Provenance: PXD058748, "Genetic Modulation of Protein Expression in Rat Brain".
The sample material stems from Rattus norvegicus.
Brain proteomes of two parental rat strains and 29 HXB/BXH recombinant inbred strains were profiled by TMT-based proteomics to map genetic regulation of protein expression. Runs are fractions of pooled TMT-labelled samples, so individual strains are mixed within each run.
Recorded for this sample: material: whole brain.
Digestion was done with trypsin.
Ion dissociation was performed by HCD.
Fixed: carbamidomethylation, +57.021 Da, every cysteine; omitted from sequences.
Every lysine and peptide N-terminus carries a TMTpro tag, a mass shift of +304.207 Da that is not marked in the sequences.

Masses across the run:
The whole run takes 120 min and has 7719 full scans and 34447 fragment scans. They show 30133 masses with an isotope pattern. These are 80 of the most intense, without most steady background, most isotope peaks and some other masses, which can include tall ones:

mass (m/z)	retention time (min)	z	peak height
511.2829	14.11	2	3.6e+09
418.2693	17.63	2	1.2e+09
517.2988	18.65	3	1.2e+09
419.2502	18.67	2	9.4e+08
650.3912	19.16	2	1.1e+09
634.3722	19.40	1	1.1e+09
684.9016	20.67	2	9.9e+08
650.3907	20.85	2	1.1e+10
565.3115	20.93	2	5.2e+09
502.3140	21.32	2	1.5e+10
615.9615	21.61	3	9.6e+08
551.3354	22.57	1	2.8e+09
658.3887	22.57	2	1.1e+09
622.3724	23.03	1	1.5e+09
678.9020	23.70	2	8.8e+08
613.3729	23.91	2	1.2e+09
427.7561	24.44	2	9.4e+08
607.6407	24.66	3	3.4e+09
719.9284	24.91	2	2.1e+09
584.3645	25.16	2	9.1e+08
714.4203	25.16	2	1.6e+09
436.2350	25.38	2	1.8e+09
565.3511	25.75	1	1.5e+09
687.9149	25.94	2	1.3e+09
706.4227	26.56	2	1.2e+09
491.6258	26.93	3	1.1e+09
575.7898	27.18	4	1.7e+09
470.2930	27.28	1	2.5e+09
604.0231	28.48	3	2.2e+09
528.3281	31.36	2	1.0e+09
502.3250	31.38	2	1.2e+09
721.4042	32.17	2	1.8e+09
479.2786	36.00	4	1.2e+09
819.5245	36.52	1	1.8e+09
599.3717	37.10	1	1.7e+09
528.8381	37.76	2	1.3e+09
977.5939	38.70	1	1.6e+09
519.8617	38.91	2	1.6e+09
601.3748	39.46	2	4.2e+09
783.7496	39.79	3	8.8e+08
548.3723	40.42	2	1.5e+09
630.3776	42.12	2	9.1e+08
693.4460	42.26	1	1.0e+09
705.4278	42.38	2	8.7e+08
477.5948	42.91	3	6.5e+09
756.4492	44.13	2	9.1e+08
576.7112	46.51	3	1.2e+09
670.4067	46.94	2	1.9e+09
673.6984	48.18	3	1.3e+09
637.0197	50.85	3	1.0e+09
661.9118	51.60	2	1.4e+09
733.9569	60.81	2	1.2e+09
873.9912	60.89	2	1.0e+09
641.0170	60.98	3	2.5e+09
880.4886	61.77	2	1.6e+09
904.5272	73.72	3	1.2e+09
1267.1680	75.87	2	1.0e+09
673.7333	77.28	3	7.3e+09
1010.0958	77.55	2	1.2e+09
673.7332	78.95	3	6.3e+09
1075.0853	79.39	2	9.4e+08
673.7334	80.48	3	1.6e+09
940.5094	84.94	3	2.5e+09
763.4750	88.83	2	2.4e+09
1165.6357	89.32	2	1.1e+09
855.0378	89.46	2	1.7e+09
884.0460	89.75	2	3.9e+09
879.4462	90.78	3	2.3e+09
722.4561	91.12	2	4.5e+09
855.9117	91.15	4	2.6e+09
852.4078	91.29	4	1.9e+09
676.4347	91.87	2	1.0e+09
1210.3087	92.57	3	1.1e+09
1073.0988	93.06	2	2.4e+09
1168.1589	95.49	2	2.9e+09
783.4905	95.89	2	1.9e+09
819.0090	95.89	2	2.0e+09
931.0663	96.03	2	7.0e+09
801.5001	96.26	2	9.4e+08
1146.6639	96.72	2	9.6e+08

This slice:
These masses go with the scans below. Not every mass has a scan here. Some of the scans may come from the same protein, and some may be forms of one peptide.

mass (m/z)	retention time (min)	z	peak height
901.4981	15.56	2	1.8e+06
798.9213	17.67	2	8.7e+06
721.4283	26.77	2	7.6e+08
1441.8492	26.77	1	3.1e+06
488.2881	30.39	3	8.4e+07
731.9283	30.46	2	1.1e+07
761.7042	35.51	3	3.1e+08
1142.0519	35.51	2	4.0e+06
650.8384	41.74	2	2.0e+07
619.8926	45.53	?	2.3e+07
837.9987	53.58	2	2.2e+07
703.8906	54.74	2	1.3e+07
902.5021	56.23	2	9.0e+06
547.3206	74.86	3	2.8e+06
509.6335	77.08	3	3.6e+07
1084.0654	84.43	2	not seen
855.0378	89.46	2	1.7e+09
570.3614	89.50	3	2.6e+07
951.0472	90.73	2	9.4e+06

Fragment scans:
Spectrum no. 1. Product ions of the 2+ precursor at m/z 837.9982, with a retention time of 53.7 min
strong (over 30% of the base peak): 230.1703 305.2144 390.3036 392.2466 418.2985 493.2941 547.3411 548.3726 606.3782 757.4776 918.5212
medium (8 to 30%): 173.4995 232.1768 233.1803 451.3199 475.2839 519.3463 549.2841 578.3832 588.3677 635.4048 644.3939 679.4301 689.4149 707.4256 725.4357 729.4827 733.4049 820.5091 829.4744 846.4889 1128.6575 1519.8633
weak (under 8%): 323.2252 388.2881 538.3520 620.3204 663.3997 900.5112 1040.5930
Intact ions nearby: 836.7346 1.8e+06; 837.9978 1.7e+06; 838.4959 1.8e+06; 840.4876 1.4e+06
Identified fragments: 451.3199: y1; 548.3726: y2; 635.4048: y3; 918.5212: y6; 1128.6575: y8; 418.2985: b1; 547.3411: b2; 644.3939: b3; 757.4776: b4; 1040.5930: b7; 900.5112: y6-H2O; 390.3036: a1; 519.3463: a2; 729.4827: a4; 305.2144: whole tag
Matches:
1. IEPIPGESPK 0.99
Protein: Eukaryotic translation initiation factor 5B (Eif5b, B2GUV7)

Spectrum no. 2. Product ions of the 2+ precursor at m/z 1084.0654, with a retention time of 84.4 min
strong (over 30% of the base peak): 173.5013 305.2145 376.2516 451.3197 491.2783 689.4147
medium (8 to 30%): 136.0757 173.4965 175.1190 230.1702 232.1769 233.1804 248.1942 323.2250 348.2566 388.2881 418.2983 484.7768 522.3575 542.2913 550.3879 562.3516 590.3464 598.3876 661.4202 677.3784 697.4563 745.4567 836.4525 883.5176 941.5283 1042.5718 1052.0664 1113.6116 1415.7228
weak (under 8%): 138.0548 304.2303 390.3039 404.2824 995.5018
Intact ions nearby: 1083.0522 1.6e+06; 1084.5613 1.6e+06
Identified fragments: 451.3197: y1; 550.3879: y2; 697.4563: y3; 941.5283: y5; 1042.5718: y6; 1113.6116: y7; 376.2516: b1; 491.2783: b2; 590.3464: b3; 689.4147: b4; 836.4525: b5; 348.2566: a1; 562.3516: a3; 661.4202: a4; 1052.0664: precursor-CH4SO++; 305.2145: whole tag
Matches:
1. ADVVM[Oxidation]SMATEDFVK 0.98
Protein: Hydroxysteroid dehydrogenase-like protein 2 (Hsdl2, Q4V8F9)

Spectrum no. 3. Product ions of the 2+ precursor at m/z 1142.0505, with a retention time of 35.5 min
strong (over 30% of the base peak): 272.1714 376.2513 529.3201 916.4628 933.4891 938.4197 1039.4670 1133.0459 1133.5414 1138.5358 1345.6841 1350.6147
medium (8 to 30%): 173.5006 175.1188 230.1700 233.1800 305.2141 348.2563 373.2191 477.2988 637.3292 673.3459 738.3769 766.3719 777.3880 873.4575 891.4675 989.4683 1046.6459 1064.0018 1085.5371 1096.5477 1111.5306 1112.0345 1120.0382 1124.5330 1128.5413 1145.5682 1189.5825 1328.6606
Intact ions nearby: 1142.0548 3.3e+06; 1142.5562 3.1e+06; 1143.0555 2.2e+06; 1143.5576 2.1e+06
Identified fragments: 175.1188: y1; 272.1714: y2; 529.3201: y4; 933.4891: y7; 1145.5682: y9; 1345.6841: y11; 673.3459: y11++; 376.2513: b1; 477.2988: b2; 637.3292: b3; 766.3719: b4; 938.4197: b6; 1039.4670: b7; 1138.5358: b8; 1350.6147: b10; 916.4628: y7-NH3; 1128.5413: y9-NH3; 1328.6606: y11-NH3; 348.2563: a1; 738.3769: a4; 1133.0459: precursor-H2O++; 1133.5414: precursor-NH3++; 305.2141: whole tag
Matches:
1. ATCEGDTVPDFQETRPR 0.99
Protein: Endophilin-B2 (Sh3glb2, Q5PPJ9)

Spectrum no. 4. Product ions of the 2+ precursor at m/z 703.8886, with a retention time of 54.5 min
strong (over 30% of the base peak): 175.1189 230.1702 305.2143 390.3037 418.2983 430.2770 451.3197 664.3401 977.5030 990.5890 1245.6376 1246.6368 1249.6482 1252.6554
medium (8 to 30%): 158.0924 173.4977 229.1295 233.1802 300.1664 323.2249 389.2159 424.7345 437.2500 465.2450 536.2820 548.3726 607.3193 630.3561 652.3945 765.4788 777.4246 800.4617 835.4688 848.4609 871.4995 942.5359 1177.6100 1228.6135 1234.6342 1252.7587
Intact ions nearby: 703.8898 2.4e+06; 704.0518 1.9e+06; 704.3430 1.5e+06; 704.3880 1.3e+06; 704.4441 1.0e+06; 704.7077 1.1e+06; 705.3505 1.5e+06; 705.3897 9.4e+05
Identified fragments: 175.1189: y1; 430.2770: y4; 630.3561: y6; 800.4617: y8; 871.4995: y9; 942.5359: y10; 465.2450: b1; 536.2820: b2; 607.3193: b3; 664.3401: b4; 777.4246: b5; 848.4609: b6; 977.5030: b7; 158.0924: y1-NH3; 229.1295: y2-NH3; 300.1664: y3-NH3; 437.2500: a1; 305.2143: whole tag
Matches:
1. CAAGLAELAAR 0.99
Protein: COP9 signalosome complex subunit 1 (Gps1, P97834)

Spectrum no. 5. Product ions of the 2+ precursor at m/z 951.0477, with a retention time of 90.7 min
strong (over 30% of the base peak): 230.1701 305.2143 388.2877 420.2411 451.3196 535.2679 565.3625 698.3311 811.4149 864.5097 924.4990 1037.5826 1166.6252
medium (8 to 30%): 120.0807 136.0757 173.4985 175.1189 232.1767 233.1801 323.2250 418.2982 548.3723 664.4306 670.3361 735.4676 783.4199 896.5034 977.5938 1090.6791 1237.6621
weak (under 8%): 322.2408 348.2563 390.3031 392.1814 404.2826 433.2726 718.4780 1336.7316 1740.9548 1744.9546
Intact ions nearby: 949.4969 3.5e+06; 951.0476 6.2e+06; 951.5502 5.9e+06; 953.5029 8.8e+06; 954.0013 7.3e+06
Identified fragments: 451.3196: y1; 565.3625: y2; 664.4306: y3; 735.4676: y4; 864.5097: y5; 977.5938: y6; 1090.6791: y7; 420.2411: b1; 535.2679: b2; 698.3311: b3; 811.4149: b4; 924.4990: b5; 1037.5826: b6; 1166.6252: b7; 1237.6621: b8; 1336.7316: b9; 670.3361: a3; 783.4199: a4; 896.5034: a5; 392.1814: internal DYL; 136.0757: immonium Y; 305.2143: whole tag
Matches:
1. DDYLLIEAVNK 0.99
Protein: Ribonuclease L (2',5'-oligoisoadenylate synthetase-dependent) (Rnasel, A6ICV9)

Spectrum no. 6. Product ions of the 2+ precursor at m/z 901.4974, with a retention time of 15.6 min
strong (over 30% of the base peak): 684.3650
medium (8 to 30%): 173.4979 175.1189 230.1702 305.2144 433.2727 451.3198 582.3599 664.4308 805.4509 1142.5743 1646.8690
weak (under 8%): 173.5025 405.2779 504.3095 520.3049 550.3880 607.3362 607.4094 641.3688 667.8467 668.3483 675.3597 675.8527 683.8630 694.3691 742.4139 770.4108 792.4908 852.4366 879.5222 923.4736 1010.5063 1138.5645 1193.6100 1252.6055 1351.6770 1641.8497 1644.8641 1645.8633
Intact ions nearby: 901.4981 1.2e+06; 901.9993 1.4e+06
Identified fragments: 451.3198: y1; 550.3880: y2; 607.4094: y3; 664.4308: y4; 792.4908: y5; 879.5222: y6; 433.2727: b1; 520.3049: b2; 607.3362: b3; 694.3691: b4; 852.4366: b6; 923.4736: b7; 1010.5063: b8; 1138.5645: b9; 1252.6055: b11; 1351.6770: b12; 405.2779: a1; 305.2144: whole tag
Matches:
1. QSSSGTASQGGVK 0.99
Protein: Negative elongation factor E (Nelfe, A0A8J8XR86)

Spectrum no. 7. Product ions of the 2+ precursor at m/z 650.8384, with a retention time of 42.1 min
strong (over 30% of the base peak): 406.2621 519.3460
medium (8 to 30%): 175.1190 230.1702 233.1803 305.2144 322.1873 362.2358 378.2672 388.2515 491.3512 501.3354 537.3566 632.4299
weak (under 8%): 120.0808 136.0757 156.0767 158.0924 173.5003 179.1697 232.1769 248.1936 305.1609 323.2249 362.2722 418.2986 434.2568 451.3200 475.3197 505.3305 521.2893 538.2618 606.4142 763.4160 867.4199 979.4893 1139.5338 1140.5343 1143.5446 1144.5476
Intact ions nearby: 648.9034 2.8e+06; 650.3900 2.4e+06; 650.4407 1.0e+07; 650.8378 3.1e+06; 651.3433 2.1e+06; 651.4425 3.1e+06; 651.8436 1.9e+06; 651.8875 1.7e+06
Identified fragments: 175.1190: y1; 322.1873: y2; 538.2618: y4; 867.4199: y7; 434.2568: b1; 521.2893: b2; 763.4160: b4; 979.4893: b6; 158.0924: y1-NH3; 305.1609: y2-NH3; 406.2621: a1; 120.0808: immonium F; 305.2144: whole tag
Matches:
1. ESLESEFR 0.99
Protein: Exocyst complex component 7 (Exoc7, A0A8I5ZMD7)

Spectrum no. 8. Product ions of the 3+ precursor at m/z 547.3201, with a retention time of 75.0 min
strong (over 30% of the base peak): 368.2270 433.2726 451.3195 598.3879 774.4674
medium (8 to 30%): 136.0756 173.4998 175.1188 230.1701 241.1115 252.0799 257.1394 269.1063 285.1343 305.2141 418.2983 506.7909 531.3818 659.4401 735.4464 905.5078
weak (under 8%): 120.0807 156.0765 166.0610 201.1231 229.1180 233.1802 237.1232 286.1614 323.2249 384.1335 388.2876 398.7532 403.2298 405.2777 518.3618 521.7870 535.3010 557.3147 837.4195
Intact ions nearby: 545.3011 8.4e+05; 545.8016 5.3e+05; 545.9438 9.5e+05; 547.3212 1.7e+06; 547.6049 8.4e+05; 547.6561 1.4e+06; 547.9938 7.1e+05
Identified fragments: 451.3195: y1; 598.3879: y2; 735.4464: y3; 368.2270: y3++; 403.2298: y7+++; 433.2726: b1; 659.4401: b3; 774.4674: b4; 905.5078: b5; 521.7870: b6++; 405.2777: a1; 518.3618: a2; 201.1231: internal LD-CO; 229.1180: internal LD; 241.1115: internal MH-CO; 257.1394: internal HF-CO; 269.1063: internal MH; 285.1343: internal HF; 384.1335: internal DMH; 120.0807: immonium F; 305.2141: whole tag
Matches:
1. QLLDMHFK 0.99
Protein: Transcriptional repressor CTCF (Ctcf, Q9R1D1)

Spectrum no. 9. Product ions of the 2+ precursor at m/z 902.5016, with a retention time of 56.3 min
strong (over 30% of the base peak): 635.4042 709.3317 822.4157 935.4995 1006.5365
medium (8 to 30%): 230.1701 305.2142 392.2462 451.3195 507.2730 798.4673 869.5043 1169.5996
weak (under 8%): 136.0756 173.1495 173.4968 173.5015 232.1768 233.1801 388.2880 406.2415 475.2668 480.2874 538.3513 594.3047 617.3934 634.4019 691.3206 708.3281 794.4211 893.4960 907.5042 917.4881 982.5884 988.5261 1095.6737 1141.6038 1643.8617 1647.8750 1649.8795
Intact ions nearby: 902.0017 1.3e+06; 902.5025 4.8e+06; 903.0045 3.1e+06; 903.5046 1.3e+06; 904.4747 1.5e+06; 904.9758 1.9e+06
Identified fragments: 451.3195: y1; 538.3513: y2; 635.4042: y3; 798.4673: y4; 869.5043: y5; 982.5884: y6; 1095.6737: y7; 392.2462: b1; 507.2730: b2; 594.3047: b3; 709.3317: b4; 822.4157: b5; 935.4995: b6; 1006.5365: b7; 1169.5996: b8; 617.3934: y3-H2O; 691.3206: b4-H2O; 917.4881: b6-H2O; 988.5261: b7-H2O; 794.4211: a5; 907.5042: a6; 1141.6038: a8; 893.4960: precursor-H2O++; 136.0756: immonium Y; 305.2142: whole tag
Matches:
1. SDSDLIAYPSK 0.99
Protein: Ankyrin repeat and sterile alpha motif domain-containing protein 1B (Anks1b, P0C6S7)

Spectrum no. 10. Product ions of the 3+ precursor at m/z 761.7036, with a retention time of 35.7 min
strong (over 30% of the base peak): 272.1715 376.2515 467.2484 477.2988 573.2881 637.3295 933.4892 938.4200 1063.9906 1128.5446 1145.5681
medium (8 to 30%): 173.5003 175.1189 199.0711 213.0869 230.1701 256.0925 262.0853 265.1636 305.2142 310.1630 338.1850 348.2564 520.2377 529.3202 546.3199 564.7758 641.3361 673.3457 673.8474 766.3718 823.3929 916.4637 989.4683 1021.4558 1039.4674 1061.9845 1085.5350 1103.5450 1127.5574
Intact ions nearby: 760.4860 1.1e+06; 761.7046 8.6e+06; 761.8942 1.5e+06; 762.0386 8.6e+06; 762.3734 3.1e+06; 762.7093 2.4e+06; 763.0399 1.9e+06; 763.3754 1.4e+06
Same neutral mass as scan 3, in a different charge state and at about the same time. Shared peaks include that scan's b6, b7, y1, y2, y4, y7, y9 and y11++.
Identified fragments: 175.1189: y1; 272.1715: y2; 529.3202: y4; 265.1636: y4++; 933.4892: y7; 467.2484: y7++; 1145.5681: y9; 573.2881: y9++; 673.3457: y11++; 376.2515: b1; 477.2988: b2; 637.3295: b3; 766.3718: b4; 823.3929: b5; 938.4200: b6; 1039.4674: b7; 641.3361: y5-NH3; 916.4637: y7-NH3; 1127.5574: y9-H2O; 1128.5446: y9-NH3; 564.7758: y9-NH3++; 1021.4558: b7-H2O; 348.2564: a1; 213.0869: internal PD; 262.0853: internal TC; 305.2142: whole tag; 673.8474: y11++ isotope
Matches:
1. ATCEGDTVPDFQETRPR 0.99
Protein: Endophilin-B2 (Sh3glb2, Q5PPJ9)

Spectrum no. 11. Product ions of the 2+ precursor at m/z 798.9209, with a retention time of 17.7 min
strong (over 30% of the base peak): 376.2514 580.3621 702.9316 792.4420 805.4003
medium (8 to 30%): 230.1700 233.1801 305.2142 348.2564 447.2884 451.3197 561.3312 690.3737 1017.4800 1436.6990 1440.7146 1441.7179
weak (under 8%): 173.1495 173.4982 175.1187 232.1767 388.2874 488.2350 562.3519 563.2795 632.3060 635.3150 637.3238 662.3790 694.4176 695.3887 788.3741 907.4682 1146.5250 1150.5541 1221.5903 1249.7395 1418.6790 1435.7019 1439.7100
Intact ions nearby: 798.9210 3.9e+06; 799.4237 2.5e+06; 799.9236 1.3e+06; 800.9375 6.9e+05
Identified fragments: 451.3197: y1; 580.3621: y2; 695.3887: y3; 792.4420: y4; 907.4682: y5; 1150.5541: y7; 1221.5903: y8; 376.2514: b1; 447.2884: b2; 561.3312: b3; 690.3737: b4; 805.4003: b5; 1017.4800: b7; 1146.5250: b8; 562.3519: y2-H2O; 788.3741: b5-NH3; 348.2564: a1; 662.3790: a4; 305.2142: whole tag
Matches:
1. AANEDPDEK 0.99
Protein: Cyclic AMP-dependent transcription factor ATF-2 (Atf2, Q00969)

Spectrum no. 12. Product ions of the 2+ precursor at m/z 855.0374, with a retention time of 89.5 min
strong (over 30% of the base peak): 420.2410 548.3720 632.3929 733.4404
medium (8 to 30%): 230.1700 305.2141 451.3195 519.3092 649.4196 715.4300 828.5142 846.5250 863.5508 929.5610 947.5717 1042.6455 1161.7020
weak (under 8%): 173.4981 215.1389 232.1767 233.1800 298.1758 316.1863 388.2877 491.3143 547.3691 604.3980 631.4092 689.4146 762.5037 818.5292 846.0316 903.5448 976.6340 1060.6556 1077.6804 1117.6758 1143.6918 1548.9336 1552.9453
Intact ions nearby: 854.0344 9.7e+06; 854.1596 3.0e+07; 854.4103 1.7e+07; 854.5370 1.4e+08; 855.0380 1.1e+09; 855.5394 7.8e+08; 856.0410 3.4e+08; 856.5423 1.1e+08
Identified fragments: 451.3195: y1; 548.3720: y2; 649.4196: y3; 762.5037: y4; 863.5508: y5; 976.6340: y6; 1077.6804: y7; 420.2410: b1; 519.3092: b2; 632.3929: b3; 733.4404: b4; 846.5250: b5; 947.5717: b6; 1060.6556: b7; 1161.7020: b8; 631.4092: y3-H2O; 715.4300: b4-H2O; 828.5142: b5-H2O; 929.5610: b6-H2O; 1042.6455: b7-H2O; 1143.6918: b8-H2O; 491.3143: a2; 604.3980: a3; 818.5292: a5; 846.0316: precursor-H2O++; 215.1389: internal LT; 298.1758: internal TIT-H2O; 316.1863: internal TIT; 305.2141: whole tag
Matches:
1. DVLTITLTPK 0.99
Protein: Ig gamma-2A chain C region (Igg-2a, P20760) (or a close relative)

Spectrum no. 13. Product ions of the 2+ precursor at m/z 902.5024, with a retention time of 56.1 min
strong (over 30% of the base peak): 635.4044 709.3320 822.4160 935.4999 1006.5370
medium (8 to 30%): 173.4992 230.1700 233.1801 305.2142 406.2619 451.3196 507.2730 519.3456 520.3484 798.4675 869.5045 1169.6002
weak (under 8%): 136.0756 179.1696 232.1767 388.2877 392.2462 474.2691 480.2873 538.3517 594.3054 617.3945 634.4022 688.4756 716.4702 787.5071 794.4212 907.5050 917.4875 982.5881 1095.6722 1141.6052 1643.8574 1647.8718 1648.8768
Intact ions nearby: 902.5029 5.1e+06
The same precursor as scan 9 and at about the same time. Shared peaks include that scan's b8, y1, y2, y3, y4, y5, y6 and y7.
Identified fragments: 451.3196: y1; 538.3517: y2; 635.4044: y3; 798.4675: y4; 869.5045: y5; 982.5881: y6; 1095.6722: y7; 392.2462: b1; 507.2730: b2; 594.3054: b3; 709.3320: b4; 822.4160: b5; 935.4999: b6; 1006.5370: b7; 1169.6002: b8; 617.3945: y3-H2O; 917.4875: b6-H2O; 794.4212: a5; 907.5050: a6; 1141.6052: a8; 136.0756: immonium Y; 305.2142: whole tag
Matches:
1. SDSDLIAYPSK 0.99
Protein: Ankyrin repeat and sterile alpha motif domain-containing protein 1B (Anks1b, P0C6S7)

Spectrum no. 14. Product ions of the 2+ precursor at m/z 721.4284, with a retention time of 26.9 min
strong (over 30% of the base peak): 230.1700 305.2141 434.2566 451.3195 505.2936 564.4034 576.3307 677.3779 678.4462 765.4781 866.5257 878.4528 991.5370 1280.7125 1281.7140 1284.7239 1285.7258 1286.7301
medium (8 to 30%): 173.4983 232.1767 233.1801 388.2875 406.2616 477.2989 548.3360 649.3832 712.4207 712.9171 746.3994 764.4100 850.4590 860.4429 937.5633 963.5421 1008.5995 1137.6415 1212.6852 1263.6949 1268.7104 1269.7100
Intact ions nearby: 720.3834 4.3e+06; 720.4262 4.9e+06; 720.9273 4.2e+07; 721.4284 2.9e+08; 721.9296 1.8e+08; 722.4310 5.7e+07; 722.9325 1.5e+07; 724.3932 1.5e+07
Identified fragments: 451.3195: y1; 564.4034: y2; 678.4462: y3; 765.4781: y4; 866.5257: y5; 937.5633: y6; 1008.5995: y7; 434.2566: b1; 505.2936: b2; 576.3307: b3; 677.3779: b4; 764.4100: b5; 878.4528: b6; 991.5370: b7; 746.3994: b5-H2O; 860.4429: b6-H2O; 406.2616: a1; 477.2989: a2; 548.3360: a3; 649.3832: a4; 850.4590: a6; 963.5421: a7; 712.4207: precursor-H2O++; 712.9171: precursor-NH3++; 305.2141: whole tag
Matches:
1. EAATSNLK 0.99
Protein: Protein phosphatase 2 scaffold subunit A alpha (Ppp2r1a, A0ABK0M661)

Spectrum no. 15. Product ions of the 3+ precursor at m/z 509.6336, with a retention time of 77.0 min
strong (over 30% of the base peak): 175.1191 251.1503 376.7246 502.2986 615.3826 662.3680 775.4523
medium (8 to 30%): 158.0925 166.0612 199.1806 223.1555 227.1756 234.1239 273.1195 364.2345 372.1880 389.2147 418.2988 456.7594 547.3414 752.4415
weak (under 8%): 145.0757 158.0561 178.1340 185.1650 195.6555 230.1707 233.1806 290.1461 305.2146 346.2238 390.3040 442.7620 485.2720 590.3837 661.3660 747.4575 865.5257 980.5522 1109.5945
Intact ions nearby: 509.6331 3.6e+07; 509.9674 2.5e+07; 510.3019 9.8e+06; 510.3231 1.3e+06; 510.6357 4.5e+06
Identified fragments: 175.1191: y1; 290.1461: y2; 389.2147: y3; 502.2986: y4; 615.3826: y5; 752.4415: y6; 376.7246: y6++; 865.5257: y7; 980.5522: y8; 1109.5945: y9; 418.2988: b1; 547.3414: b2; 662.3680: b3; 775.4523: b4; 456.7594: b5++; 158.0925: y1-NH3; 273.1195: y2-NH3; 372.1880: y3-NH3; 485.2720: y4-NH3; 390.3040: a1; 747.4575: a4; 199.1806: internal LL-CO; 223.1555: internal IH-CO; 227.1756: internal LL; 251.1503: internal IH; 364.2345: internal IHL; 305.2146: whole tag
Matches:
1. IEDIHLLVDR 0.99
Protein: Autotaxin (Enpp2, Q64610)

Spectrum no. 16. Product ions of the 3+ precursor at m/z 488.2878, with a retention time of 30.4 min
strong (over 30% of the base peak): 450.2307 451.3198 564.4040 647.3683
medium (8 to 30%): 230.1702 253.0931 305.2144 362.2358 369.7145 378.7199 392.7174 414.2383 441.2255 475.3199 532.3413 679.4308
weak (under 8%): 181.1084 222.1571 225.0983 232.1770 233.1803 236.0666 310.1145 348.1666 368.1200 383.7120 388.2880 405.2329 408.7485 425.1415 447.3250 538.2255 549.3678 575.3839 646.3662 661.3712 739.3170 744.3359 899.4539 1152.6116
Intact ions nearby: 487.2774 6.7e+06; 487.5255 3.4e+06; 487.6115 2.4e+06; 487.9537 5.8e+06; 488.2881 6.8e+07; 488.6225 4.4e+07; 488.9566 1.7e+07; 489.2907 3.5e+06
Identified fragments: 451.3198: y1; 564.4040: y2; 679.4308: y3; 408.7485: y4++; 362.2358: b1; 475.3199: b2; 532.3413: b3; 647.3683: b4; 392.7174: b5++; 899.4539: b6; 450.2307: b6++; 383.7120: b5-H2O++; 441.2255: b6-H2O++; 447.3250: a2; 225.0983: internal DH-CO; 253.0931: internal DH; 310.1145: internal GDH; 368.1200: internal DHD; 425.1415: internal GDHD; 305.2144: whole tag
Matches:
1. GLGDHDLK 0.99
Protein: Protein phosphatase 1H (Ppm1h, Q5M821)

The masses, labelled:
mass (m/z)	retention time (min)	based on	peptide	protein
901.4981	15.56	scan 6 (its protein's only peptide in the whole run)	QSSSGTASQGGVK	Nelfe (rests on one peptide)
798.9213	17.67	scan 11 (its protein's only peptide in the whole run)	AANEDPDEK	Atf2 (rests on one peptide)
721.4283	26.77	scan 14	EAATSNLK	Ppp2r1a
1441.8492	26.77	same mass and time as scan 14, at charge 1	EAATSNLK	Ppp2r1a
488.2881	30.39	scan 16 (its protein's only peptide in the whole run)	GLGDHDLK	Ppm1h (rests on one peptide)
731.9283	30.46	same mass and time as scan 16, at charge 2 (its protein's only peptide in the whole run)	GLGDHDLK	Ppm1h (rests on one peptide)
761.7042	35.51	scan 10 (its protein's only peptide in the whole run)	ATCEGDTVPDFQETRPR	Sh3glb2 (rests on one peptide)
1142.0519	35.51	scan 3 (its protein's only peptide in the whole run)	ATCEGDTVPDFQETRPR	Sh3glb2 (rests on one peptide)
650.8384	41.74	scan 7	ESLESEFR	Exoc7
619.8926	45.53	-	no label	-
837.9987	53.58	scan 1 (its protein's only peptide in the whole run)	IEPIPGESPK	Eif5b (rests on one peptide)
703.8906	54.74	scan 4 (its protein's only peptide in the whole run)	CAAGLAELAAR	Gps1 (rests on one peptide)
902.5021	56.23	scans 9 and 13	SDSDLIAYPSK	Anks1b
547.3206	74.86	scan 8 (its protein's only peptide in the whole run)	QLLDMHFK	Ctcf (rests on one peptide)
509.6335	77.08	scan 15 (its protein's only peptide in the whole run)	IEDIHLLVDR	Enpp2 (rests on one peptide)
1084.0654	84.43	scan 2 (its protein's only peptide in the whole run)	ADVVM[Oxidation]SMATEDFVK	Hsdl2 (rests on one peptide)
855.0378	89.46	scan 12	DVLTITLTPK	Igg-2a (or a close relative)
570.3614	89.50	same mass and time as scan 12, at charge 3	DVLTITLTPK	Igg-2a (or a close relative)
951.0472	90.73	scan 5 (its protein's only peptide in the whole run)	DDYLLIEAVNK	Rnasel (rests on one peptide)